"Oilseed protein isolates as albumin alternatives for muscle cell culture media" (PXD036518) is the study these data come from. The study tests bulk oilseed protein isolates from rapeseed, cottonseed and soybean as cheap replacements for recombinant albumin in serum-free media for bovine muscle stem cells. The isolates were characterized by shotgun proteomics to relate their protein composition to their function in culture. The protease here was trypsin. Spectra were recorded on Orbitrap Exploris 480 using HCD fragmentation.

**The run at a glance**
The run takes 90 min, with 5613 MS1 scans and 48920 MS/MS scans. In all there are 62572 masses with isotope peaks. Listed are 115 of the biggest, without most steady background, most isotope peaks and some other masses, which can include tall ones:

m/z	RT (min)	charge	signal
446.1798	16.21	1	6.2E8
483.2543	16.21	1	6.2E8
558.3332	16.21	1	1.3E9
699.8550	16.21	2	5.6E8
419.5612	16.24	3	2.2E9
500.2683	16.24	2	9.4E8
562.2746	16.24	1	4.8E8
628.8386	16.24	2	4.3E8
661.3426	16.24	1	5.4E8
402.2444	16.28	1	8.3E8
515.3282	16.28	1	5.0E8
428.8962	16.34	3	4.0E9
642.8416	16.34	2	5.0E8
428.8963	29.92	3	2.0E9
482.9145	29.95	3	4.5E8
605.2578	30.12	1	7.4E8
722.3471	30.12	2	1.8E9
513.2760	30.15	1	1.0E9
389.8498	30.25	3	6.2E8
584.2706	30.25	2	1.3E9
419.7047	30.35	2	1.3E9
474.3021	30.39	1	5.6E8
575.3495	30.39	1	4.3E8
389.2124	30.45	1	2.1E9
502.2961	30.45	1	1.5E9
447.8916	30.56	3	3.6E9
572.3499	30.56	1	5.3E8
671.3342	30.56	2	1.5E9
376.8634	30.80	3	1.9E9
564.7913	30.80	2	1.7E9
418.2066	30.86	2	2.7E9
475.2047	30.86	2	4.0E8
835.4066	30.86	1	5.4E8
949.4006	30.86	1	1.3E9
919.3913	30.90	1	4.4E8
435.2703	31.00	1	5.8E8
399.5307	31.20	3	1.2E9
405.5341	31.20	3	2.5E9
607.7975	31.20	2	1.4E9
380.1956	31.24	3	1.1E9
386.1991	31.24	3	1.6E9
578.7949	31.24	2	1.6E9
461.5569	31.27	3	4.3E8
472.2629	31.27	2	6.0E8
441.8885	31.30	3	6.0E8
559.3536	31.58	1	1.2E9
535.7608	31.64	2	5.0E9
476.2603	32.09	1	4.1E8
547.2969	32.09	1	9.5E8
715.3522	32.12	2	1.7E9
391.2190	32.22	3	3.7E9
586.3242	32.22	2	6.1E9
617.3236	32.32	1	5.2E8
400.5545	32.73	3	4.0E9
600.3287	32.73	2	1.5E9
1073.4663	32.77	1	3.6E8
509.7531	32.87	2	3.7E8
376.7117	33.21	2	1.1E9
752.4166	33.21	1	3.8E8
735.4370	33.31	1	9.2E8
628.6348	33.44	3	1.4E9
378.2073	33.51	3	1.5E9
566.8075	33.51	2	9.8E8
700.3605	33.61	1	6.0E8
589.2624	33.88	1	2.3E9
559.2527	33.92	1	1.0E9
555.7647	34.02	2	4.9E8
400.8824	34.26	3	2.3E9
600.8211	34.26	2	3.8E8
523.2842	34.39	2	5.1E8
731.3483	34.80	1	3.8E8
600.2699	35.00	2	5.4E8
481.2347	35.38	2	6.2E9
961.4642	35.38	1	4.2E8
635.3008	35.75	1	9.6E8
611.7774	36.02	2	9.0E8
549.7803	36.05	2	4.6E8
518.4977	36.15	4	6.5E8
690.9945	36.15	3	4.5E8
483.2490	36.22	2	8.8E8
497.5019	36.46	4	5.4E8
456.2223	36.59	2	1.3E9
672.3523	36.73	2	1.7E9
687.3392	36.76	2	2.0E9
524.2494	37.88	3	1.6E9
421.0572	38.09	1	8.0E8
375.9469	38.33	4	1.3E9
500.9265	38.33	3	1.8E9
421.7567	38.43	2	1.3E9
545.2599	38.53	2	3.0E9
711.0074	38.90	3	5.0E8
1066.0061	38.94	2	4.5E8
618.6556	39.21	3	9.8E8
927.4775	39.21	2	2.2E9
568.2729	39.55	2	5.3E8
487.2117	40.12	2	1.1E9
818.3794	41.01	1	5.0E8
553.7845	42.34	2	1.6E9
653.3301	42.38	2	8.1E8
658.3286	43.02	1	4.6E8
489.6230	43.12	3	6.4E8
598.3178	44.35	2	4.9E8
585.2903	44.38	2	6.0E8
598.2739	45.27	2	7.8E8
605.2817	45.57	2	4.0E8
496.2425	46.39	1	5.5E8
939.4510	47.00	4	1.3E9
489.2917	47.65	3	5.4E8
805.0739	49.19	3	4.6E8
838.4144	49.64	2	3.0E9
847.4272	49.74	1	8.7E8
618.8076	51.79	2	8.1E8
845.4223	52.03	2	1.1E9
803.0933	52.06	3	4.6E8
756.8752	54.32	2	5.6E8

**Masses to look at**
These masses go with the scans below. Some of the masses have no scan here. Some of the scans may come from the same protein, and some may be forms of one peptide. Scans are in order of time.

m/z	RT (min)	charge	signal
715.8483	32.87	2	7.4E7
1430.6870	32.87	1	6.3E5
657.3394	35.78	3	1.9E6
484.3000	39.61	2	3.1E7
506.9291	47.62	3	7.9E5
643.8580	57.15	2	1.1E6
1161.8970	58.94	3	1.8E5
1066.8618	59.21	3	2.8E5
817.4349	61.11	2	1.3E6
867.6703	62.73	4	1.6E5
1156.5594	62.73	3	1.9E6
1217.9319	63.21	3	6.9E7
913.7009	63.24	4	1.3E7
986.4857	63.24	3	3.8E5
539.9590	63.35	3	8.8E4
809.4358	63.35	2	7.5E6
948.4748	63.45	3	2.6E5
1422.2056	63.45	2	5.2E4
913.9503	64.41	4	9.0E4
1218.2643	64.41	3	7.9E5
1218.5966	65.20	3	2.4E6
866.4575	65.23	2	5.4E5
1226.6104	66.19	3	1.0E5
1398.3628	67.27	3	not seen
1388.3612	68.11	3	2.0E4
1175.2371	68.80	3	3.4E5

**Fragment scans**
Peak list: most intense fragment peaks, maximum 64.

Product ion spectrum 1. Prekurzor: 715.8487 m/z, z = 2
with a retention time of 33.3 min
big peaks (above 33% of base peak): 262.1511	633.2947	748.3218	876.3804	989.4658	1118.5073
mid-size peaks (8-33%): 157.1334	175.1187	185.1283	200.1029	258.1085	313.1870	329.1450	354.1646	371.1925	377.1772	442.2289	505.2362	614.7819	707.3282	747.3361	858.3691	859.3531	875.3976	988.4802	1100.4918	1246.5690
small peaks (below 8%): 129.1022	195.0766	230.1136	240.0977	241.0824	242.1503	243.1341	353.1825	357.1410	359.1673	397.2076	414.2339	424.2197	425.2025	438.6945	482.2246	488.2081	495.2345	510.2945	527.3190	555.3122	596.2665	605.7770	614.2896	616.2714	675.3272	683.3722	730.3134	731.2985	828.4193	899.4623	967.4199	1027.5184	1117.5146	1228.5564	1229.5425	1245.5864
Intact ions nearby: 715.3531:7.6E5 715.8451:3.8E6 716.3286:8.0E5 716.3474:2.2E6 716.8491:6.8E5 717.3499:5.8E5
Candidates, best first:
1. LAQELQN[+0.9840]QQDSR (confident, 98%)
From: Cruciferin CRU1 (CRU1, P33525)
Fragment assignments:
a2	157.1334
y1	175.1187
b2	185.1283
AQ internal	200.1029
QE-CO internal	230.1136
QE-H2O internal	240.0977
LQ internal	242.1503
EL internal	243.1341
QE internal	258.1085
y2	262.1511
b3	313.1870
AQE internal	329.1450
QEL-H2O internal	353.1825
y3-H2O	359.1673
QEL internal	371.1925
y3	377.1772
a4	414.2339
b4-H2O	424.2197
b4-NH3	425.2025
y7(2+)	438.6945
b4	442.2289
y4-NH3	488.2081
y8(2+)	495.2345
y4	505.2362
a5	527.3190
b5	555.3122
y10-H2O(2+)	614.7819
y5-NH3	616.2714
y5	633.2947
b6	683.3722
precursor-NH3(2+)	707.3282
y6-H2O	730.3134
y6-NH3	731.2985
y6	748.3218
y7-H2O	858.3691
y7-NH3	859.3531
y7	876.3804
y8	989.4658
y9-H2O	1100.4918
y9	1118.5073
y10-H2O	1228.5564
y10-NH3	1229.5425
y10	1246.5690

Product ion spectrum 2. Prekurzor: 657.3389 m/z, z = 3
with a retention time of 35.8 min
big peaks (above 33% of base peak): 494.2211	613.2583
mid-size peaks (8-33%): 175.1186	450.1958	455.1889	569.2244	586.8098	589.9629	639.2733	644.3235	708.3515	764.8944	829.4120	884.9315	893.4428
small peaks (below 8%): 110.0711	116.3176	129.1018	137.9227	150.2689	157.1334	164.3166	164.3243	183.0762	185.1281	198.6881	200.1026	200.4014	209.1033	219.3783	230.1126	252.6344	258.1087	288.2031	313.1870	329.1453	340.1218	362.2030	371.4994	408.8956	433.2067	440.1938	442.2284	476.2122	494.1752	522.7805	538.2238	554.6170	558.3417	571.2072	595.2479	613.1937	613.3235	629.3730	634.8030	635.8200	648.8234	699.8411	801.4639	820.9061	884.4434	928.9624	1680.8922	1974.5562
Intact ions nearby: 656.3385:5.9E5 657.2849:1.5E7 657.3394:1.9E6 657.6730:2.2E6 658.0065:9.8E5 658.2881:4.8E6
Relative to scan 1, the neutral mass is about 539.31 Da heavier. Recurring here: that scan's b2, b3, b4 and y1. Moved by the same mass, divided by the ion's charge: scan 1's y2 to 801.4639 (y7 here), y7(2+) to 708.3515 (y12(2+) here), y8(2+) to 764.8944 (y13(2+) here).
Candidates, best first:
1. LAQELQN[+0.9840]QQDSRGNIVR (fairly confident, 95%)
From: Cruciferin CRU1 (CRU1, P33525)
Fragment assignments:
a2	157.1334
y1	175.1186
b2	185.1281
b3	313.1870
AQE internal	329.1453
b4	442.2284
y9(2+)	522.7805
y10(2+)	586.8098
y11(2+)	644.3235
y12-NH3(2+)	699.8411
y12(2+)	708.3515
y13(2+)	764.8944
y7	801.4639
y14-NH3(2+)	820.9061
y14(2+)	829.4120
y15-H2O(2+)	884.4434
y15-NH3(2+)	884.9315
y15(2+)	893.4428
y16(2+)	928.9624

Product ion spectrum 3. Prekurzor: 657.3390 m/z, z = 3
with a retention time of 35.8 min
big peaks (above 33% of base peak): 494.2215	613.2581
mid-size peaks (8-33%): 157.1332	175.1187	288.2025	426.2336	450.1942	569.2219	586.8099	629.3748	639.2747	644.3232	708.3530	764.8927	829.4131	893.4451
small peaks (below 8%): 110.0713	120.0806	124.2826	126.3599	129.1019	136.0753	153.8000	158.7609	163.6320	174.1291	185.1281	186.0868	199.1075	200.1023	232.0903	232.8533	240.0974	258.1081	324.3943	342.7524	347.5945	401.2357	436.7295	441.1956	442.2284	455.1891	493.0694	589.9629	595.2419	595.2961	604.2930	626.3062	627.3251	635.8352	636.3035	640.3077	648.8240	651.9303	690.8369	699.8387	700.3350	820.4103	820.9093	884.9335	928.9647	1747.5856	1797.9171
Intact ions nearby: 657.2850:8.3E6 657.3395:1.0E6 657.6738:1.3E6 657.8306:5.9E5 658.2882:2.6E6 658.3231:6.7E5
Same precursor as scan 2 and at about the same time. The peaks in common include scan 2's y1, y10(2+), y11(2+), y12(2+), y13(2+), y14(2+), y15(2+) and y16(2+).
Candidates, best first:
1. LAQELQN[+0.9840]QQDSRGNIVR (fairly confident, 95%)
From: Cruciferin CRU1 (CRU1, P33525)
Fragment assignments:
a2	157.1332
y1	175.1187
b2	185.1281
y7(2+)	401.2357
b4	442.2284
y10(2+)	586.8099
y11(2+)	644.3232
y12-NH3(2+)	699.8387
y12-NH3(2+) isotope	700.3350
y12(2+)	708.3530
y13(2+)	764.8927
y14-H2O(2+)	820.4103
y14-NH3(2+)	820.9093
y14(2+)	829.4131
y15-NH3(2+)	884.9335
y15(2+)	893.4451
y16(2+)	928.9647

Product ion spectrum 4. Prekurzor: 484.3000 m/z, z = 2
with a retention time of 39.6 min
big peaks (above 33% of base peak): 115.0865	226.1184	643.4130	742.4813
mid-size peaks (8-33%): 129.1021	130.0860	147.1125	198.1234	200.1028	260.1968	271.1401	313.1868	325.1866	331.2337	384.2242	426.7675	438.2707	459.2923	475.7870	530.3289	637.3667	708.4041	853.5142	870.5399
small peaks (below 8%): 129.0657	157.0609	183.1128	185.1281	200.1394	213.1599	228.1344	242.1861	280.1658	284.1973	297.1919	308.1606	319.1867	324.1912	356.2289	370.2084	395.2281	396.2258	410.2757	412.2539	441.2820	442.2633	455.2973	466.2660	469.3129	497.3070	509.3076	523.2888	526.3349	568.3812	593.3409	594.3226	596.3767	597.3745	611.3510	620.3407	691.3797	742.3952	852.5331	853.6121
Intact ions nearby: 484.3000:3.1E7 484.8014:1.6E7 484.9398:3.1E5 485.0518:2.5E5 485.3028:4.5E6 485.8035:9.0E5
Candidates, best first:
1. PQVLAQALK (confident, 99%)
From: Cruciferin CRU1 (CRU1, P33525)
Fragment assignments:
y1-H2O	129.1021
y1-NH3	130.0860
y1	147.1125
LA internal	185.1281
a2	198.1234
AQ internal	200.1028
QV-CO internal	200.1394
VL internal	213.1599
b2	226.1184
QV internal	228.1344
y2-H2O	242.1861
y2	260.1968
AQA internal	271.1401
VLA internal	284.1973
a3	297.1919
b3-NH3	308.1606
LAQ internal	313.1868
b3	325.1866
y3	331.2337
LAQA internal	384.2242
a4	410.2757
QVLA internal	412.2539
b4	438.2707
y4-H2O	441.2820
y4-NH3	442.2633
y4	459.2923
precursor-NH3(2+)	475.7870
b5	509.3076
y5	530.3289
b6-NH3	620.3407
b6	637.3667
y6	643.4130
b7-NH3	691.3797
b7	708.4041
y7	742.4813
y8-NH3	853.5142
y8	870.5399

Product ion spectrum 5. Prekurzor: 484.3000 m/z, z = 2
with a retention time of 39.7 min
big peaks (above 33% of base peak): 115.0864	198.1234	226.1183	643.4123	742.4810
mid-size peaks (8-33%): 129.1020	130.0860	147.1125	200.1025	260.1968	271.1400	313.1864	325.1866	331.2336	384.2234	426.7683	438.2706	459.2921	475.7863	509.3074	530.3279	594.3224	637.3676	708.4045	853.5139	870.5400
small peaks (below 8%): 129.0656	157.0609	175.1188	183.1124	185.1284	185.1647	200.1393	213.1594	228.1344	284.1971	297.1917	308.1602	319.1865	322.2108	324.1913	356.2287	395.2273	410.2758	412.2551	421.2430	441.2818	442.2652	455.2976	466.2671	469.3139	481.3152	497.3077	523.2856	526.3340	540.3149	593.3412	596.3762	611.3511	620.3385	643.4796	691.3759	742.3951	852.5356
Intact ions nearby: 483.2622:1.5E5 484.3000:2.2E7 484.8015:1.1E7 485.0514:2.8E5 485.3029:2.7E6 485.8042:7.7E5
Same precursor as scan 4 and at about the same time. Shared peaks include scan 4's y1, y2, y3, y4, y5, y6, y7 and y8.
Candidates, best first:
1. PQVLAQALK (confident, 99%)
From: Cruciferin CRU1 (CRU1, P33525)
Fragment assignments:
y1-H2O	129.1020
y1-NH3	130.0860
y1	147.1125
LA internal	185.1284
VL-CO internal	185.1647
a2	198.1234
AQ internal	200.1025
QV-CO internal	200.1393
VL internal	213.1594
b2	226.1183
QV internal	228.1344
y2	260.1968
AQA internal	271.1400
VLA internal	284.1971
a3	297.1917
b3-NH3	308.1602
LAQ internal	313.1864
y6(2+)	322.2108
b3	325.1866
y3	331.2336
LAQA internal	384.2234
a4	410.2758
QVLA internal	412.2551
b4-NH3	421.2430
b4	438.2706
y4-H2O	441.2818
y4-NH3	442.2652
y4	459.2921
precursor-NH3(2+)	475.7863
a5	481.3152
b5	509.3074
y5	530.3279
b6-NH3	620.3385
b6	637.3676
y6	643.4123
b7-NH3	691.3759
b7	708.4045
y7	742.4810
y8-NH3	853.5139
y8	870.5400

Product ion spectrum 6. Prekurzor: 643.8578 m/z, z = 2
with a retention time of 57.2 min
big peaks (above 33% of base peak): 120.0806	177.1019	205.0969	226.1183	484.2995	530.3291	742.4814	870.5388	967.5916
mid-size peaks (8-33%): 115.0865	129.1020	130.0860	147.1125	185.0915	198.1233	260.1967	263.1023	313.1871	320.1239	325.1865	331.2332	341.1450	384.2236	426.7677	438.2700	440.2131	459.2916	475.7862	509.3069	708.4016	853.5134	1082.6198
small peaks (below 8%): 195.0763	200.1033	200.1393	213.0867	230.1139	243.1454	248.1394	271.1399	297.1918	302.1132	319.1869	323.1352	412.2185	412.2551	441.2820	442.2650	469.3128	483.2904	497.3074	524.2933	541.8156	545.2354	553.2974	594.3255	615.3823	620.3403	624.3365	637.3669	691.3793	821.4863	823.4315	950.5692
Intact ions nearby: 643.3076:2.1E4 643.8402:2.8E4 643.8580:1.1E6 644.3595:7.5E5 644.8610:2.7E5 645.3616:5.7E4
Relative to scan 4, this peptide measures about 319.12 Da heavier. Recurring here: scan 4's y1, y2, y3, y4, y5, y7 and y8. Moved by the same mass: that scan's b2 to 545.2354 (b5 here).
Candidates, best first:
1. GFDPQVLAQALK (confident, 99%)
From: Cruciferin CRU1 (CRU1, P33525)
Fragment assignments:
imm F	120.0806
y1-H2O	129.1020
y1-NH3	130.0860
y1	147.1125
a2	177.1019
DP-CO internal	185.0915
PQ-CO internal	198.1233
AQ internal	200.1033
b2	205.0969
DP internal	213.0867
PQ internal	226.1183
y2	260.1967
FD internal	263.1023
AQA internal	271.1399
b3-H2O	302.1132
LAQ internal	313.1871
b3	320.1239
PQV internal	325.1865
y3	331.2332
DPQ internal	341.1450
LAQA internal	384.2236
QVLA internal	412.2551
PQVL internal	438.2700
DPQV internal	440.2131
y4-H2O	441.2820
y4-NH3	442.2650
y4	459.2916
y9-NH3(2+)	475.7862
y9(2+)	484.2995
PQVLA internal	509.3069
y5	530.3291
y10(2+)	541.8156
b5	545.2354
PQVLAQ internal	637.3669
y7	742.4814
y8-NH3	853.5134
y8	870.5388
y9-NH3	950.5692
y9	967.5916
y10	1082.6198

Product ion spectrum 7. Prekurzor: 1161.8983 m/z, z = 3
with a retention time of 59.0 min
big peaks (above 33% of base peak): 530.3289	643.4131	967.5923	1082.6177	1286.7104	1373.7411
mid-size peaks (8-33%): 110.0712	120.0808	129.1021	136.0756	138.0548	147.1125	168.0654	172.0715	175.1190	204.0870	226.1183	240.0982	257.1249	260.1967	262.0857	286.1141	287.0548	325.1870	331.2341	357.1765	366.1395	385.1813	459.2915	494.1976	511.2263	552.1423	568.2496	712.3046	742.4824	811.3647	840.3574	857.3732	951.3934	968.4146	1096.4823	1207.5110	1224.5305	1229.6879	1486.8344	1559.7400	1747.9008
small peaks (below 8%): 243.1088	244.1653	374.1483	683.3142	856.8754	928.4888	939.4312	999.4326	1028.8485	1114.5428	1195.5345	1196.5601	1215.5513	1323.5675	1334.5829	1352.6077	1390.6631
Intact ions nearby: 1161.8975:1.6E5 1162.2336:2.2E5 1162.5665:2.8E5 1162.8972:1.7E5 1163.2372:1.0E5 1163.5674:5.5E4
Relative to scan 6, the neutral mass is about 2196.97 Da heavier. The peaks in common include scan 6's y1, y2, y3, y4, y5, y7, y9 and y10.
Candidates, best first:
1. GNNPQGGSQQQQQQQQNM[+15.9949]LSGFDPQVLAQALK (confident, 99%)
From: Cruciferin CRU1 (CRU1, P33525)
Fragment assignments:
imm F	120.0808
y1-H2O	129.1021
y1	147.1125
b2	172.0715
PQ internal	226.1183
QN internal	243.1088
QQ internal	257.1249
y2	260.1967
NM[+15.9949] internal	262.0857
b3	286.1141
PQV internal	325.1870
y3	331.2341
b4-NH3	366.1395
QQQ internal	385.1813
y4	459.2915
b5-NH3	494.1976
b5	511.2263
y5	530.3289
b6	568.2496
y6	643.4131
b8	712.3046
y7	742.4824
b9	840.3574
b10-NH3	951.3934
y9	967.5923
b10	968.4146
y10	1082.6177
b11	1096.4823
b12-NH3	1207.5110
b12	1224.5305
y11	1229.6879
y12	1286.7104
b13-H2O	1334.5829
y13	1373.7411
y14	1486.8344
y16	1747.9008

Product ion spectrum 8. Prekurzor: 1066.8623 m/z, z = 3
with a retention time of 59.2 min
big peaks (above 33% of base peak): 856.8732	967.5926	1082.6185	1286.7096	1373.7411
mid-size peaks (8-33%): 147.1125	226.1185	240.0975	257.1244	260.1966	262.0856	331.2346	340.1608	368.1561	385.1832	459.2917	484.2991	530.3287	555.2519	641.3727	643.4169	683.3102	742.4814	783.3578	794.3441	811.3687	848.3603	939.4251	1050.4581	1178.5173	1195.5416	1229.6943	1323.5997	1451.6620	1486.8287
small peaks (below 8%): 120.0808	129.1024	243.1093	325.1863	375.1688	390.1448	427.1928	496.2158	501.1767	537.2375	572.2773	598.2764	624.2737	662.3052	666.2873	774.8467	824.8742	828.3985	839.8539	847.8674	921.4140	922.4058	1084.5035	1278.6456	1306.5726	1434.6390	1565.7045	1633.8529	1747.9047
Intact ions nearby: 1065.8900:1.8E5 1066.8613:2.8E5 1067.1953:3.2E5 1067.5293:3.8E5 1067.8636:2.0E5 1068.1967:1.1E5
Compared with scan 7, this peptide measures about 285.11 Da lighter. Recurring here: scan 7's y7, y9, y10, y11, y12, y13, y14 and y16. Shifted by that mass: that scan's b5 to 226.1185 (b2 here), b8 to 427.1928 (b5 here), b9 to 555.2519 (b6 here), b10 to 683.3102 (b7 here), b11 to 811.3687 (b8 here).
Candidates, best first:
1. PQGGSQQQQQQQQNM[+15.9949]LSGFDPQVLAQALK (confident, 99%)
From: Cruciferin CRU1 (CRU1, P33525)
Fragment assignments:
imm F	120.0808
y1-H2O	129.1024
y1	147.1125
b2	226.1185
QN internal	243.1093
QQ internal	257.1244
y2	260.1966
NM[+15.9949] internal	262.0856
PQV internal	325.1863
y3	331.2346
b4	340.1608
NM[+15.9949]L internal	375.1688
QQQ internal	385.1832
QNM[+15.9949] internal	390.1448
b5	427.1928
y4	459.2917
y9(2+)	484.2991
y5	530.3287
b6-H2O	537.2375
b6	555.2519
y6	643.4169
b7-NH3	666.2873
b7	683.3102
y7	742.4814
b8-NH3	794.3441
b8	811.3687
b9-H2O	921.4140
b9-NH3	922.4058
b9	939.4251
y9	967.5926
b10-NH3	1050.4581
y10	1082.6185
b11-NH3	1178.5173
b11	1195.5416
y11	1229.6943
y12	1286.7096
b12-NH3	1306.5726
b12	1323.5997
y13	1373.7411
b13-NH3	1434.6390
b13	1451.6620
y14	1486.8287
b14	1565.7045
y15	1633.8529
y16	1747.9047

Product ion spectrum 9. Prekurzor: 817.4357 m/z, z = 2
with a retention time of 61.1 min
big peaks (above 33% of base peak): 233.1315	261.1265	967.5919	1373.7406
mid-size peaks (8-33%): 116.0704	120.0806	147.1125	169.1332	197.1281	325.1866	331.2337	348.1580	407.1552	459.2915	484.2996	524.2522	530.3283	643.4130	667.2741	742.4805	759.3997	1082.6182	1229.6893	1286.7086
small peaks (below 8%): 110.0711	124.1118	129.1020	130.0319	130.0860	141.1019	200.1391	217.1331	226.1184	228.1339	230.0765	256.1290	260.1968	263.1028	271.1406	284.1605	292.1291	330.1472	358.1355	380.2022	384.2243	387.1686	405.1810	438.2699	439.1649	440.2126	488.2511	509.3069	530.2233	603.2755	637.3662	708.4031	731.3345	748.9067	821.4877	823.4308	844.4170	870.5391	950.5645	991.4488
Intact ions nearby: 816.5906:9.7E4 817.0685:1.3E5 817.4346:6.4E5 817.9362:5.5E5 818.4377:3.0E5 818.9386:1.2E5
Compared with scan 8, this peptide measures about 1564.71 Da lighter. Shared peaks include scan 8's y6, y7, y9, y9(2+), y10, y11, y12 and y13.
Candidates, best first:
1. M[+15.9949]LSGFDPQVLAQALK (confident, 99%)
From: Cruciferin CRU1 (CRU1, P33525)
Fragment assignments:
imm F	120.0806
y1-H2O	129.1020
y1-NH3	130.0860
y1	147.1125
b2-CH4SO	197.1281
QV-CO internal	200.1391
PQ internal	226.1184
QV internal	228.1339
a2	233.1315
y2	260.1968
b2	261.1265
FD internal	263.1028
AQA internal	271.1406
b3-CH4SO	284.1605
SGF internal	292.1291
PQV internal	325.1866
b3-H2O	330.1472
y3	331.2337
b3	348.1580
LAQA internal	384.2243
b4-H2O	387.1686
b4	405.1810
SGFD internal	407.1552
PQVL internal	438.2699
DPQV internal	440.2126
y4	459.2915
y9(2+)	484.2996
b5-CH4SO	488.2511
PQVLA internal	509.3069
y5	530.3283
b6-CH4SO	603.2755
PQVLAQ internal	637.3662
y6	643.4130
b6	667.2741
y7	742.4805
y8	870.5391
y9-NH3	950.5645
y9	967.5919
b9	991.4488
y10	1082.6182
y11	1229.6893
y12	1286.7086
y13	1373.7406

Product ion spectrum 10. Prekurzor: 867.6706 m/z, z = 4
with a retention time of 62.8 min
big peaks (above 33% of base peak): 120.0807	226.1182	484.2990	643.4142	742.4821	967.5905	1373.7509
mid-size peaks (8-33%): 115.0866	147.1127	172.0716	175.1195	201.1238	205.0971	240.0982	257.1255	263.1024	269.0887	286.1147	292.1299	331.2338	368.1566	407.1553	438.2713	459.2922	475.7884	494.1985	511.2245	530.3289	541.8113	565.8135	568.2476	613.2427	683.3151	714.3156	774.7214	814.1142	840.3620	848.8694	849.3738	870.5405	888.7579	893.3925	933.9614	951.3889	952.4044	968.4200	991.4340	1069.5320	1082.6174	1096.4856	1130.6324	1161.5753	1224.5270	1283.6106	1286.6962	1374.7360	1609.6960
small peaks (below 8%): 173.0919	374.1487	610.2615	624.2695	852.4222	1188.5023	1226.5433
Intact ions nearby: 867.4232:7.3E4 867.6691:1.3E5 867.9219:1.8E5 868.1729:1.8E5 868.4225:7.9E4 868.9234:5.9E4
Compared with scan 7, the neutral mass is about 16.02 Da lighter. Shared peaks include that scan's y4, y5, y6, y7, y9, y10, y12 and y13.
Candidates, best first:
1. GNNPQGGSQQQQQQQQNMLSGFDPQVLAQALK (confident, 99%)
From: Cruciferin CRU1 (CRU1, P33525)
Fragment assignments:
imm F	120.0807
y1	147.1127
b2	172.0716
LS internal	201.1238
GF internal	205.0971
PQ internal	226.1182
QQ internal	257.1255
FD internal	263.1024
b3-NH3	269.0887
b3	286.1147
SGF internal	292.1299
y3	331.2338
QNM internal	374.1487
SGFD internal	407.1553
PQVL internal	438.2713
y4	459.2922
y9-NH3(2+)	475.7884
y9(2+)	484.2990
b5-NH3	494.1985
b5	511.2245
y5	530.3289
y10(2+)	541.8113
b6	568.2476
y6	643.4142
y7	742.4821
b9	840.3620
y8	870.5405
b10-NH3	951.3889
y9	967.5905
b10	968.4200
y10	1082.6174
b11	1096.4856
b12	1224.5270
y12	1286.6962
y13	1373.7509

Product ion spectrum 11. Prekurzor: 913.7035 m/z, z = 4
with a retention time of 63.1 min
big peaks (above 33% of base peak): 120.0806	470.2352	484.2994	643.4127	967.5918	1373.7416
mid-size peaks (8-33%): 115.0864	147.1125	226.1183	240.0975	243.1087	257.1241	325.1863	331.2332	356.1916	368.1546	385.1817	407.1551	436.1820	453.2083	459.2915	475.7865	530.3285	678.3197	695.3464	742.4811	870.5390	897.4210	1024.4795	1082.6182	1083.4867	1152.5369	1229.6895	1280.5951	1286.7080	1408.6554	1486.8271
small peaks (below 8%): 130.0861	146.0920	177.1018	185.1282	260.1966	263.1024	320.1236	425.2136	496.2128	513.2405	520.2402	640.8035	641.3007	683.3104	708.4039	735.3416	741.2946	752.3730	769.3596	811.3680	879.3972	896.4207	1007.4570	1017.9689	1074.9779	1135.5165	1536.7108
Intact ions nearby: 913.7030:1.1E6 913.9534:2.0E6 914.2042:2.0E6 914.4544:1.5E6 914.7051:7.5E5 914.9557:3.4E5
Against scan 10, the neutral mass is about 184.13 Da heavier. Recurring here: scan 10's y6, y7, y8, y9, y9(2+), y10, y12 and y13. Moved by the same mass: that scan's b3 to 470.2352 (b5 here), b5 to 695.3464 (b7 here), b6 to 752.3730 (b8 here), b9 to 1024.4795 (b11 here), b10 to 1152.5369 (b12 here).
Candidates, best first:
1. LAGNNPQGGSQQQQQQQQNMLSGFDPQVLAQALK (confident, 99%)
From: Cruciferin CRU1 (CRU1, P33525)
Fragment assignments:
imm F	120.0806
y1-NH3	130.0861
y1	147.1125
b2	185.1282
PQ internal	226.1183
QN internal	243.1087
QQ internal	257.1241
y2	260.1966
FD internal	263.1024
GFD internal	320.1236
PQV internal	325.1863
y3	331.2332
b4	356.1916
QQQ internal	385.1817
SGFD internal	407.1551
b5-NH3	453.2083
y4	459.2915
b5	470.2352
y9-NH3(2+)	475.7865
y9(2+)	484.2994
QQQQ internal	513.2405
y5	530.3285
y6	643.4127
b7-NH3	678.3197
b7	695.3464
b8-NH3	735.3416
y7	742.4811
b8	752.3730
y8	870.5390
b10-NH3	879.3972
b10	896.4207
y9	967.5918
b11-NH3	1007.4570
b11	1024.4795
y10	1082.6182
b12-NH3	1135.5165
b12	1152.5369
y11	1229.6895
b13	1280.5951
y12	1286.7080
y13	1373.7416
b14	1408.6554
y14	1486.8271
b15	1536.7108

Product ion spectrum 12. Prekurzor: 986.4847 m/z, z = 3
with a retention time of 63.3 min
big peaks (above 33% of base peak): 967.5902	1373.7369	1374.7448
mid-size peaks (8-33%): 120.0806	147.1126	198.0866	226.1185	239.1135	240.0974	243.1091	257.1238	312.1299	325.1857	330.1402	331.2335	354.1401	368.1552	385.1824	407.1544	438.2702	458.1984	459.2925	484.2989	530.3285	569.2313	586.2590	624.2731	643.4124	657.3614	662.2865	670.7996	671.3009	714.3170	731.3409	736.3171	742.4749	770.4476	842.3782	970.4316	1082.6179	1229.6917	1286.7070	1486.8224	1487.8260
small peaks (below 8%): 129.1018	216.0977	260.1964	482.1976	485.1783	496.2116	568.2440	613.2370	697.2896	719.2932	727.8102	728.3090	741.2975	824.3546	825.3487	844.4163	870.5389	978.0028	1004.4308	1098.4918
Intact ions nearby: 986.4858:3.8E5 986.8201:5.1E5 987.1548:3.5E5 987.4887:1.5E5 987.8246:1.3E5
Against scan 10, the neutral mass is about 510.22 Da lighter. Recurring here: scan 10's y6, y7, y8, y9, y9(2+), y10, y12 and y13. Moved by the same mass: that scan's b9 to 330.1402 (b4 here), b10 to 458.1984 (b5 here), b11 to 586.2590 (b6 here), b12 to 714.3170 (b7 here).
Candidates, best first:
1. GGSQQQQQQQQNMLSGFDPQVLAQALK (confident, 99%)
From: Cruciferin CRU1 (CRU1, P33525)
Fragment assignments:
imm F	120.0806
y1-H2O	129.1018
y1	147.1126
SQ-H2O internal	198.0866
SQ internal	216.0977
PQ internal	226.1185
QN internal	243.1091
QQ internal	257.1238
y2	260.1964
b4-H2O	312.1299
PQV internal	325.1857
b4	330.1402
y3	331.2335
QQQ internal	385.1824
SGFD internal	407.1544
PQVL internal	438.2702
b5	458.1984
y4	459.2925
y9(2+)	484.2989
y5	530.3285
b6-H2O	568.2440
b6-NH3	569.2313
b6	586.2590
y6	643.4124
b7-NH3	697.2896
b7	714.3170
y7	742.4749
b8-NH3	825.3487
b8	842.3782
y8	870.5389
y9	967.5902
b9	970.4316
y10	1082.6179
b10	1098.4918
y11	1229.6917
y12	1286.7070
y13	1373.7369
y13 isotope	1374.7448
y14	1486.8224
y14 isotope	1487.8260

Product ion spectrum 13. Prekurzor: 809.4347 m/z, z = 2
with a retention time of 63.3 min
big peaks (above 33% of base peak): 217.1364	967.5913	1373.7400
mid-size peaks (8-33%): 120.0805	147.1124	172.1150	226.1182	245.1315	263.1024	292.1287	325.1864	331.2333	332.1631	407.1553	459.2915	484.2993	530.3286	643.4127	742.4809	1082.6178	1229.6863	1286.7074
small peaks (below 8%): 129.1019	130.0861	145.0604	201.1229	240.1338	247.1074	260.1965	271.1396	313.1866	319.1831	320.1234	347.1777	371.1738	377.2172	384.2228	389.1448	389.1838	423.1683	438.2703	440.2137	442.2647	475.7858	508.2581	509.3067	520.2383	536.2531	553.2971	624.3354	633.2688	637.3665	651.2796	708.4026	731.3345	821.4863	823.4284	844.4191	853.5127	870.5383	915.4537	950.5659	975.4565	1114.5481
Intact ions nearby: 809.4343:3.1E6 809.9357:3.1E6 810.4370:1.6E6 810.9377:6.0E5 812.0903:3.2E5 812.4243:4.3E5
Against scan 9, the neutral mass is about 16.00 Da lighter. The peaks in common include that scan's y7, y8, y9, y9(2+), y10, y11, y12 and y13. Moved by the same mass: that scan's b2 to 245.1315, b3 to 332.1631, b4 to 389.1838, b6 to 651.2796, b9 to 975.4565.
Candidates, best first:
1. MLSGFDPQVLAQALK (confident, 99%)
From: Cruciferin CRU1 (CRU1, P33525)
Fragment assignments:
imm F	120.0805
y1-H2O	129.1019
y1-NH3	130.0861
SG internal	145.0604
y1	147.1124
LS internal	201.1229
a2	217.1364
PQ internal	226.1182
b2	245.1315
y2	260.1965
FD internal	263.1024
AQA internal	271.1396
SGF internal	292.1287
LAQ internal	313.1866
GFD internal	320.1234
PQV internal	325.1864
y3	331.2333
b3	332.1631
b4-H2O	371.1738
LAQA internal	384.2228
b4	389.1838
SGFD internal	407.1553
PQVL internal	438.2703
DPQV internal	440.2137
y4-NH3	442.2647
y4	459.2915
y9-NH3(2+)	475.7858
y9(2+)	484.2993
a5	508.2581
PQVLA internal	509.3067
y5	530.3286
b5	536.2531
b6-H2O	633.2688
PQVLAQ internal	637.3665
y6	643.4127
b6	651.2796
y7	742.4809
y8-NH3	853.5127
y8	870.5383
y9-NH3	950.5659
y9	967.5913
b9	975.4565
y10	1082.6178
y11	1229.6863
y12	1286.7074
y13	1373.7400

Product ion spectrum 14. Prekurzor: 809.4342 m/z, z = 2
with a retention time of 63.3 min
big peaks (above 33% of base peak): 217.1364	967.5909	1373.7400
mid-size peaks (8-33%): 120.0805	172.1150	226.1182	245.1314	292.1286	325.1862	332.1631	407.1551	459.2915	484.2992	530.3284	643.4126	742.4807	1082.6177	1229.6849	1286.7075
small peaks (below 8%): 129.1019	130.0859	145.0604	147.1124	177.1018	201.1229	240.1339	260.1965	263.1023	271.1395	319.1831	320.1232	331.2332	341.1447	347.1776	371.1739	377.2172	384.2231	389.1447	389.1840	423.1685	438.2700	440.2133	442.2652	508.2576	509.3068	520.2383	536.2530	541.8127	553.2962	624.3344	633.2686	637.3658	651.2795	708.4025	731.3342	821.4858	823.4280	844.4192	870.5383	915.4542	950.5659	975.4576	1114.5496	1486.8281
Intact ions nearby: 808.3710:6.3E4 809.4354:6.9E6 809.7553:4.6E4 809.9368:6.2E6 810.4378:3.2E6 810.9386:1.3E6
The same precursor as scan 13 and at about the same time. The peaks in common include that scan's y7, y8, y9, y9(2+), y10, y11, y12 and y13.
Candidates, best first:
1. MLSGFDPQVLAQALK (confident, 99%)
From: Cruciferin CRU1 (CRU1, P33525)
Fragment assignments:
imm F	120.0805
y1-H2O	129.1019
y1-NH3	130.0859
SG internal	145.0604
y1	147.1124
LS internal	201.1229
a2	217.1364
PQ internal	226.1182
b2	245.1314
y2	260.1965
FD internal	263.1023
AQA internal	271.1395
SGF internal	292.1286
GFD internal	320.1232
PQV internal	325.1862
y3	331.2332
b3	332.1631
DPQ internal	341.1447
b4-H2O	371.1739
LAQA internal	384.2231
b4	389.1840
SGFD internal	407.1551
PQVL internal	438.2700
DPQV internal	440.2133
y4-NH3	442.2652
y4	459.2915
y9(2+)	484.2992
a5	508.2576
PQVLA internal	509.3068
y5	530.3284
b5	536.2530
y10(2+)	541.8127
b6-H2O	633.2686
PQVLAQ internal	637.3658
y6	643.4126
b6	651.2795
y7	742.4807
y8	870.5383
y9-NH3	950.5659
y9	967.5909
b9	975.4576
y10	1082.6177
y11	1229.6849
y12	1286.7075
y13	1373.7400
y14	1486.8281

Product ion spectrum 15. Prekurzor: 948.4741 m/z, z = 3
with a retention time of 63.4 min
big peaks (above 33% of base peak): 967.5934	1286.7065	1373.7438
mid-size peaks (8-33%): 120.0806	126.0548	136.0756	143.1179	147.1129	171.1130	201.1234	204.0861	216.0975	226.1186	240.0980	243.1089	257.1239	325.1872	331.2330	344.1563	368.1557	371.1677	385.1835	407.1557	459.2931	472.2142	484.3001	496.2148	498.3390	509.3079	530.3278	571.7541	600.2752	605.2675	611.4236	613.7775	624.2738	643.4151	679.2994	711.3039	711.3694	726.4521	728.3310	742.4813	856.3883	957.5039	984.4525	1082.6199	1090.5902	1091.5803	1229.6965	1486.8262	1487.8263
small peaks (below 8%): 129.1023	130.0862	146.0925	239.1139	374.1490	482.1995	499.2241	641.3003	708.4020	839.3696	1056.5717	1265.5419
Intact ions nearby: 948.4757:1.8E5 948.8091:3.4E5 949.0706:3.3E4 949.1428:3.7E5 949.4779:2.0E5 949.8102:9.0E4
Compared with scan 12, the neutral mass is about 114.03 Da lighter. The peaks in common include scan 12's y7, y9, y9(2+), y10, y11, y12, y13 and y14. Moved by the same mass: that scan's b7 to 600.2752 (b5 here), b8 to 728.3310 (b6 here), b9 to 856.3883 (b7 here), b10 to 984.4525 (b8 here).
Candidates, best first:
1. SQQQQQQQQNMLSGFDPQVLAQALK (confident, 99%)
From: Cruciferin CRU1 (CRU1, P33525)
Fragment assignments:
imm F	120.0806
y1-H2O	129.1023
y1-NH3	130.0862
y1	147.1129
LS internal	201.1234
b2	216.0975
PQ internal	226.1186
QN internal	243.1089
QQ internal	257.1239
PQV internal	325.1872
y3	331.2330
b3	344.1563
QQN internal	371.1677
QNM internal	374.1490
QQQ internal	385.1835
SGFD internal	407.1557
y4	459.2931
b4	472.2142
y9(2+)	484.3001
QQQN internal	499.2241
PQVLA internal	509.3079
y5	530.3278
b5	600.2752
y6	643.4151
b6-NH3	711.3039
b6	728.3310
y7	742.4813
b7-NH3	839.3696
b7	856.3883
y9	967.5934
b8	984.4525
y10	1082.6199
y11	1229.6965
y12	1286.7065
y13	1373.7438
y14	1486.8262
y14 isotope	1487.8263

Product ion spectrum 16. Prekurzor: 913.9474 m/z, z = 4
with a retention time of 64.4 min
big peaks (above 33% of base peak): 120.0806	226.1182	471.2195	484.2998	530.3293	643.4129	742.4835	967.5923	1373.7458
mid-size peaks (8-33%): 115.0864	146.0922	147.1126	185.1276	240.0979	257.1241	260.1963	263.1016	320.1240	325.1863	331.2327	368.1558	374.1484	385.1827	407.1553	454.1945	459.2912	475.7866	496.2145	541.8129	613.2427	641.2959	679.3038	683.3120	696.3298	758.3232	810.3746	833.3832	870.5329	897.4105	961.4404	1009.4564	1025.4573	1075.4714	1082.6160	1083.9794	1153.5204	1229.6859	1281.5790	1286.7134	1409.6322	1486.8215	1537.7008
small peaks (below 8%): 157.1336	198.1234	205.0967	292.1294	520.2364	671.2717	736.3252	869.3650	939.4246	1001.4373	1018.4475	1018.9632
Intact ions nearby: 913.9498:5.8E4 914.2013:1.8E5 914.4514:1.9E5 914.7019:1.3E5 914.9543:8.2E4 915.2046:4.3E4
Against scan 11, this peptide measures about 0.98 Da heavier. Recurring here: scan 11's y8, y9, y9(2+), y10, y11, y12, y13 and y14. Moved by the same mass: scan 11's b5 to 471.2195, b7 to 696.3298, b10 to 897.4105, b11 to 1025.4573, b12 to 1153.5204.
Candidates, best first:
1. LAGNN[+0.9840]PQGGSQQQQQQQQNMLSGFDPQVLAQALK (tentative, 55%)
2. LAGN[+0.9840]NPQGGSQQQQQQQQNMLSGFDPQVLAQALK (tentative, 40%)
Localization is not certain.
From: Cruciferin CRU1 (CRU1, P33525)
Fragment assignments for the first candidate:
imm F	120.0806
y1	147.1126
a2	157.1336
b2	185.1276
PQ-CO internal	198.1234
GF internal	205.0967
PQ internal	226.1182
QQ internal	257.1241
y2	260.1963
FD internal	263.1016
SGF internal	292.1294
GFD internal	320.1240
PQV internal	325.1863
y3	331.2327
QNM internal	374.1484
QQQ internal	385.1827
SGFD internal	407.1553
b5-NH3	454.1945
y4	459.2912
b5	471.2195
y9-NH3(2+)	475.7866
y9(2+)	484.2998
y5	530.3293
y10(2+)	541.8129
y6	643.4129
b7-NH3	679.3038
b7	696.3298
b8-NH3	736.3252
y7	742.4835
b9	810.3746
y8	870.5329
b10	897.4105
y9	967.5923
b11	1025.4573
y10	1082.6160
b12	1153.5204
y11	1229.6859
b13	1281.5790
y12	1286.7134
y13	1373.7458
b14	1409.6322
y14	1486.8215
b15	1537.7008

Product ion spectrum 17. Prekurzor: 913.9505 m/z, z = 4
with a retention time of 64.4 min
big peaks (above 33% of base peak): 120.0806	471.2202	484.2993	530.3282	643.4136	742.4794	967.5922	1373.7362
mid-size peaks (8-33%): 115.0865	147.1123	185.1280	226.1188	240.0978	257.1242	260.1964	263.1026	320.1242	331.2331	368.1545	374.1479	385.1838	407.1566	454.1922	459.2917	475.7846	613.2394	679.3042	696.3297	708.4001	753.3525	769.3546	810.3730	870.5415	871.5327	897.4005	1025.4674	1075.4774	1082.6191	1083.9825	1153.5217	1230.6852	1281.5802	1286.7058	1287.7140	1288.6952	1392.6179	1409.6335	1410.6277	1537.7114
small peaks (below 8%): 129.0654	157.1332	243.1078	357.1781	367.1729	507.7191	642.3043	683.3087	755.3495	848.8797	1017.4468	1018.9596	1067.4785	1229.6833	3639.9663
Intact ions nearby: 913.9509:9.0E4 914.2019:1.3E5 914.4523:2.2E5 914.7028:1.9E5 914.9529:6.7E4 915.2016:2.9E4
Compared with scan 11, this peptide measures about 0.99 Da heavier. The peaks in common include that scan's y7, y8, y9, y9(2+), y10, y11, y12 and y13. Shifted by that mass: scan 11's b4 to 357.1781, b5 to 471.2202, b7 to 696.3297, b8 to 753.3525, b10 to 897.4005.
Candidates, best first:
1. LAGN[+0.9840]NPQGGSQQQQQQQQNMLSGFDPQVLAQALK (fairly confident, 85%)
2. LAGNN[+0.9840]PQGGSQQQQQQQQNMLSGFDPQVLAQALK (doubtful, 10%)
Localization is not certain.
From: Cruciferin CRU1 (CRU1, P33525)
Fragment assignments for the first candidate:
imm F	120.0806
AG internal	129.0654
y1	147.1123
a2	157.1332
b2	185.1280
PQ internal	226.1188
QN internal	243.1078
QQ internal	257.1242
y2	260.1964
FD internal	263.1026
GFD internal	320.1242
y3	331.2331
b4	357.1781
QNM internal	374.1479
QQQ internal	385.1838
SGFD internal	407.1566
b5-NH3	454.1922
y4	459.2917
b5	471.2202
y9-NH3(2+)	475.7846
y9(2+)	484.2993
y5	530.3282
y6	643.4136
b7-NH3	679.3042
b7	696.3297
y7	742.4794
b8	753.3525
b9	810.3730
y8	870.5415
b10	897.4005
y9	967.5922
b11	1025.4674
y10	1082.6191
b12	1153.5217
y11	1229.6833
y11 isotope	1230.6852
b13	1281.5802
y12	1286.7058
y13	1373.7362
b14-NH3	1392.6179
b14	1409.6335
b14 isotope	1410.6277

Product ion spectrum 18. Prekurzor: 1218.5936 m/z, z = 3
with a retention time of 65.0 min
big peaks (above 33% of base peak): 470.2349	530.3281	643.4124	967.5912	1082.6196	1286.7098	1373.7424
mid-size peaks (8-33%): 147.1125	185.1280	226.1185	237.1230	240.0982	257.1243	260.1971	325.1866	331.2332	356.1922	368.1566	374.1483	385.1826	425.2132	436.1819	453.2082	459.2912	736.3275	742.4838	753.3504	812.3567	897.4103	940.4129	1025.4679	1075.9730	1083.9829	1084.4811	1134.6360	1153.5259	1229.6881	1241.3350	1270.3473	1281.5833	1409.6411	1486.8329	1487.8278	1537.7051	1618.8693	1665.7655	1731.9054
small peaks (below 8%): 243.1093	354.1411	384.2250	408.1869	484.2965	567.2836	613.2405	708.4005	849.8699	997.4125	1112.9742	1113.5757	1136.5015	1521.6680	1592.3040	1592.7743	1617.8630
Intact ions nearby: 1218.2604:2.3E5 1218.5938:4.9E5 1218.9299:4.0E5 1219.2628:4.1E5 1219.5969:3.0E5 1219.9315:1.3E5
Candidates, best first:
1. LAGNNPQ[+0.9840]GGSQQQQQQQQNMLSGFDPQVLAQALK selected as M+1 (doubtful, 35%)
2. LAGNNPQ[+0.9840]GGSQQQQQQQ[+0.9840]QNMLSGFDPQVLAQALK (doubtful, 20%)
3. LAGNNPQ[+0.9840]GGSQQQQQQQQ[+0.9840]NMLSGFDPQVLAQALK (doubtful, 15%)
4. LAGNNPQ[+0.9840]GGSQQQQQQ[+0.9840]QQNMLSGFDPQVLAQALK (doubtful, 10%)
From: Cruciferin CRU1 (CRU1, P33525), if the peptide is right
Fragment assignments for the first candidate:
y1	147.1125
b2	185.1280
PQ internal	226.1185
QN internal	243.1093
QQ internal	257.1243
y2	260.1971
PQV internal	325.1866
y3	331.2332
b4	356.1922
QNM internal	374.1483
LAQA internal	384.2250
QQQ internal	385.1826
b5-NH3	453.2082
y4	459.2912
b5	470.2349
y9(2+)	484.2965
y5	530.3281
b6	567.2836
y6	643.4124
b8-NH3	736.3275
y7	742.4838
b8	753.3504
b10	897.4103
y9	967.5912
b11	1025.4679
y10	1082.6196
y20-H2O(2+)	1113.5757
b12-NH3	1136.5015
b12	1153.5259
y11	1229.6881
b13	1281.5833
y12	1286.7098
y13	1373.7424
b14	1409.6411
y14	1486.8329
y14 isotope	1487.8278
b15	1537.7051
y15	1617.8630
y15 isotope	1618.8693
b16	1665.7655
y16	1731.9054

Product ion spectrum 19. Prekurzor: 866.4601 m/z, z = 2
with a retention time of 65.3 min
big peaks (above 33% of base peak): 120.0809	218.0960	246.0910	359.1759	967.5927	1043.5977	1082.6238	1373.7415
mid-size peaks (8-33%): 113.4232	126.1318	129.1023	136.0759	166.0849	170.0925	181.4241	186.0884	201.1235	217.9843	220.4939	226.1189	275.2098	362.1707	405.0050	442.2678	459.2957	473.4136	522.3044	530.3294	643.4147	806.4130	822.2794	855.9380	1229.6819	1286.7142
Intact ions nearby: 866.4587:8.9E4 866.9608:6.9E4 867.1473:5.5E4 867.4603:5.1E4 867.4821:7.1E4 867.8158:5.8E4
Compared with scan 13, the neutral mass is about 114.05 Da heavier. The peaks in common include that scan's y4, y5, y6, y9, y10, y11, y12 and y13. Shifted by that mass: that scan's b2 to 359.1759 (b3 here).
Candidates, best first:
1. NMLSGFDPQVLAQALK (confident, 99%)
From: Cruciferin CRU1 (CRU1, P33525)
Fragment assignments:
imm F	120.0809
y1-H2O	129.1023
LS internal	201.1235
a2	218.0960
PQ internal	226.1189
b2	246.0910
b3	359.1759
y4-NH3	442.2678
y4	459.2957
y5	530.3294
y6	643.4147
y9	967.5927
y10	1082.6238
y11	1229.6819
y12	1286.7142
y13	1373.7415

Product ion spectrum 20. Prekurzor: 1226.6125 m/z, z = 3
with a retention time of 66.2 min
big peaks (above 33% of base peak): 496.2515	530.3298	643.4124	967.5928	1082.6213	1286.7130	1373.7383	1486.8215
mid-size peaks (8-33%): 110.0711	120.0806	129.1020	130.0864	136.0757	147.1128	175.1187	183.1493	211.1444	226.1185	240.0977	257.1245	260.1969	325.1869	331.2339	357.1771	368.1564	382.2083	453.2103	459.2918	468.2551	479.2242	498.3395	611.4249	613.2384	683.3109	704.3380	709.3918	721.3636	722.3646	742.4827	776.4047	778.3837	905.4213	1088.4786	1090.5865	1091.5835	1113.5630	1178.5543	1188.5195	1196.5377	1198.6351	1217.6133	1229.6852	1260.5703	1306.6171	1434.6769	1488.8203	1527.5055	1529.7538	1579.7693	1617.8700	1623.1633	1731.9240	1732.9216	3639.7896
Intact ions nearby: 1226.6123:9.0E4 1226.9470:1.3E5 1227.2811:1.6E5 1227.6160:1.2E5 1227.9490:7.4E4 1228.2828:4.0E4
Compared with scan 11, this peptide measures about 26.03 Da heavier. Recurring here: scan 11's y6, y7, y9, y10, y11, y12, y13 and y14. Moved by the same mass: scan 11's b7 to 721.3636, b12 to 1178.5543, b13 to 1306.6171, b14 to 1434.6769.
Candidates, best first:
1. [+26.0157]-LAGNNPQGGSQQQQQQQQNMLSGFDPQVLAQALK (leaning, 70%)
From: Cruciferin CRU1 (CRU1, P33525), if the peptide is right
Fragment assignments:
imm F	120.0806
y1-H2O	129.1020
y1-NH3	130.0864
y1	147.1128
a2	183.1493
b2	211.1444
PQ internal	226.1185
QQ internal	257.1245
y2	260.1969
PQV internal	325.1869
y3	331.2339
b4	382.2083
y4	459.2918
a5	468.2551
b5-NH3	479.2242
b5	496.2515
y5	530.3298
y6	643.4124
b7-NH3	704.3380
b7	721.3636
y7	742.4827
b8	778.3837
y9	967.5928
y10	1082.6213
y20-H2O(2+)	1113.5630
b12	1178.5543
y11	1229.6852
y12	1286.7130
b13	1306.6171
y13	1373.7383
b14	1434.6769
y14	1486.8215
y15	1617.8700
y16	1731.9240
y16 isotope	1732.9216

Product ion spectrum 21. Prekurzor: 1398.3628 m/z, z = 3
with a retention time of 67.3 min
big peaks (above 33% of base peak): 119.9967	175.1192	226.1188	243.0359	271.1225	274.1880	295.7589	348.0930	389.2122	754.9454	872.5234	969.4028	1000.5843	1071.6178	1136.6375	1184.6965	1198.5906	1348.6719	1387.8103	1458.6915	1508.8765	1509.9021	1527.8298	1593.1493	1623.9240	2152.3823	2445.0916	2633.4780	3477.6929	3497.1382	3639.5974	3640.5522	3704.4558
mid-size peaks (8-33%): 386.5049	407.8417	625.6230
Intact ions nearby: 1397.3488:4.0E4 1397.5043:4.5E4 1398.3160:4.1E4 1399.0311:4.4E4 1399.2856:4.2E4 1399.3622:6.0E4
Candidates, best first:
1. LAGNNPQGGSQQQQQQQQNMLSGFDPQVLAQALK[+58.0055]IDVR (doubtful, 35%)
From: Cruciferin CRU1 (CRU1, P33525), if the peptide is right
Fragment assignments:
y1	175.1192
y2	274.1880
y3	389.2122
y13(2+)	754.9454
y7	872.5234
y8	1000.5843
y9	1071.6178
y10	1184.6965
y13	1508.8765
y14	1623.9240

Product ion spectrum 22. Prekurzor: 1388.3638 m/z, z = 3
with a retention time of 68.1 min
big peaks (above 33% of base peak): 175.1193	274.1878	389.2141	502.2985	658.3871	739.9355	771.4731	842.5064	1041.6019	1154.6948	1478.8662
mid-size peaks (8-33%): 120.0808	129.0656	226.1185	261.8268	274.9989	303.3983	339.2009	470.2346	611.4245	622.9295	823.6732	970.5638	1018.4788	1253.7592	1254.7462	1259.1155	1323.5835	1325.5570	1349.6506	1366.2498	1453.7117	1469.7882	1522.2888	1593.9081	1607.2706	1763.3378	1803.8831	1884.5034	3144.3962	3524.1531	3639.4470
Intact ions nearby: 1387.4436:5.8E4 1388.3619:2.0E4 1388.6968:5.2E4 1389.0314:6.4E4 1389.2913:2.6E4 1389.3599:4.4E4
Candidates, best first:
1. LAGNNPQGGSQQQQQQQQNMLSGFDPQVLAQALK[+27.9949]IDVR (tentative, 40%)
From: Cruciferin CRU1 (CRU1, P33525), if the peptide is right
Fragment assignments:
imm F	120.0808
AG internal	129.0656
y1	175.1193
PQ internal	226.1185
y2	274.1878
y3	389.2141
b5	470.2346
y4	502.2985
y5	658.3871
y13(2+)	739.9355
y6	771.4731
y7	842.5064
y8	970.5638
y9	1041.6019
y10	1154.6948
y11	1253.7592
y13	1478.8662
y14	1593.9081

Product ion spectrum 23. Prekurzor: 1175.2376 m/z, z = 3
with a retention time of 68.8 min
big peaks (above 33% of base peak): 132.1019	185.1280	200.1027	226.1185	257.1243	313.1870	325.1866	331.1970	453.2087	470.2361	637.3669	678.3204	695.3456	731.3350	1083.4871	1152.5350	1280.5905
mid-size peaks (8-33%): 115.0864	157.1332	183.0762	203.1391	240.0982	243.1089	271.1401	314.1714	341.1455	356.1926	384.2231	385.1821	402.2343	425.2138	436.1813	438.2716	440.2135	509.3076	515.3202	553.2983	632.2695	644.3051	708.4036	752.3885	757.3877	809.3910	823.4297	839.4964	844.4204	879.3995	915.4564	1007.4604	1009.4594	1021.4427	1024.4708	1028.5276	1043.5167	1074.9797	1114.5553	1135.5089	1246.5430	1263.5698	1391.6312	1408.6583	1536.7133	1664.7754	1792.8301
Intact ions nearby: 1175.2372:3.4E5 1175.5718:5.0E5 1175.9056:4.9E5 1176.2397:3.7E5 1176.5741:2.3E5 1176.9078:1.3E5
Against scan 11, the neutral mass is about 128.09 Da lighter. The peaks in common include that scan's b4, b5, b7, b11, b12, b13, b14 and b15. Shifted by that mass: scan 11's y2 to 132.1019 (y1 here), y3 to 203.1391 (y2 here), y4 to 331.1970 (y3 here), y5 to 402.2343 (y4 here), y6 to 515.3202 (y5 here).
Candidates, best first:
1. LAGNNPQGGSQQQQQQQQNMLSGFDPQVLAQAL (confident, 99%)
From: Cruciferin CRU1 (CRU1, P33525)
Fragment assignments:
y1	132.1019
a2	157.1332
b2	185.1280
AQ internal	200.1027
y2	203.1391
PQ internal	226.1185
QN internal	243.1089
QQ internal	257.1243
AQA internal	271.1401
y3-H2O	313.1870
y3-NH3	314.1714
PQV internal	325.1866
y3	331.1970
DPQ internal	341.1455
b4	356.1926
y4-H2O	384.2231
QQQ internal	385.1821
y4	402.2343
PQVL internal	438.2716
DPQV internal	440.2135
b5-NH3	453.2087
b5	470.2361
PQVLA internal	509.3076
y5	515.3202
PQVLAQ internal	637.3669
b7-NH3	678.3204
b7	695.3456
b9	809.3910
y8	839.4964
b10-NH3	879.3995
b11-NH3	1007.4604
b11	1024.4708
b12-NH3	1135.5089
b12	1152.5350
b13-NH3	1263.5698
b13	1280.5905
b14-NH3	1391.6312
b14	1408.6583
b15	1536.7133
b16	1664.7754
b17	1792.8301

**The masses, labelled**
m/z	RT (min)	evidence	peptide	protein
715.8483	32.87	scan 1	LAQELQN[+0.9840]QQDSR	CRU1
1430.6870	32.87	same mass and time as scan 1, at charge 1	LAQELQN[+0.9840]QQDSR	CRU1
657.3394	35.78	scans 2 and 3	LAQELQN[+0.9840]QQDSRGNIVR	CRU1
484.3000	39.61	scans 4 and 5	PQVLAQALK	CRU1
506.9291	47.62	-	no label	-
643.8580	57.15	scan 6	GFDPQVLAQALK	CRU1
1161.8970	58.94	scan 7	GNNPQGGSQQQQQQQQNM[+15.9949]LSGFDPQVLAQALK	CRU1
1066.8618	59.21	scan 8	PQGGSQQQQQQQQNM[+15.9949]LSGFDPQVLAQALK	CRU1
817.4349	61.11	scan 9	M[+15.9949]LSGFDPQVLAQALK	CRU1
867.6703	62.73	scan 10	GNNPQGGSQQQQQQQQNMLSGFDPQVLAQALK	CRU1
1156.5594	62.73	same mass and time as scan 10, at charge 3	GNNPQGGSQQQQQQQQNMLSGFDPQVLAQALK	CRU1
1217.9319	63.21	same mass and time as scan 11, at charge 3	LAGNNPQGGSQQQQQQQQNMLSGFDPQVLAQALK	CRU1
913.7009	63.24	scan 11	LAGNNPQGGSQQQQQQQQNMLSGFDPQVLAQALK	CRU1
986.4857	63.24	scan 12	GGSQQQQQQQQNMLSGFDPQVLAQALK	CRU1
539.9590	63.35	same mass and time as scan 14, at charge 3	MLSGFDPQVLAQALK	CRU1
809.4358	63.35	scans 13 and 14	MLSGFDPQVLAQALK	CRU1
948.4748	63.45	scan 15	SQQQQQQQQNMLSGFDPQVLAQALK	CRU1
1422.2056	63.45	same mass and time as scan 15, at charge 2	SQQQQQQQQNMLSGFDPQVLAQALK	CRU1
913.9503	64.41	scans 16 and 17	LAGN[+0.9840]NPQGGSQQQQQQQQNMLSGFDPQVLAQALK (site uncertain)	CRU1
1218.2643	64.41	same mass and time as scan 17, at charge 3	LAGN[+0.9840]NPQGGSQQQQQQQQNMLSGFDPQVLAQALK (site uncertain)	CRU1
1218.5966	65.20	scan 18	LAGNNPQ[+0.9840]GGSQQQQQQQQNMLSGFDPQVLAQALK selected as M+1 (only a guess)	CRU1, if the peptide is right
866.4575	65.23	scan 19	NMLSGFDPQVLAQALK	CRU1
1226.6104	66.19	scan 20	[+26.0157]-LAGNNPQGGSQQQQQQQQNMLSGFDPQVLAQALK (uncertain)	CRU1, if the peptide is right
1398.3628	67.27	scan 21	LAGNNPQGGSQQQQQQQQNMLSGFDPQVLAQALK[+58.0055]IDVR (only a guess)	CRU1, if the peptide is right
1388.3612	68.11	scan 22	LAGNNPQGGSQQQQQQQQNMLSGFDPQVLAQALK[+27.9949]IDVR (only a guess)	CRU1, if the peptide is right
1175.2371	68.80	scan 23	LAGNNPQGGSQQQQQQQQNMLSGFDPQVLAQAL	CRU1

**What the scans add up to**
- Scans 1, 2, 3, 4, 5, 6, 7, 8, 9, 10, 11, 12, 13, 14, 15, 16, 17, 19 and 23: 12 peptides of Cruciferin CRU1 (CRU1, P33525). These scans cover residues 231-264 and 269-285 of its 509 residues. Scans 18, 20, 21 and 22 may belong here too.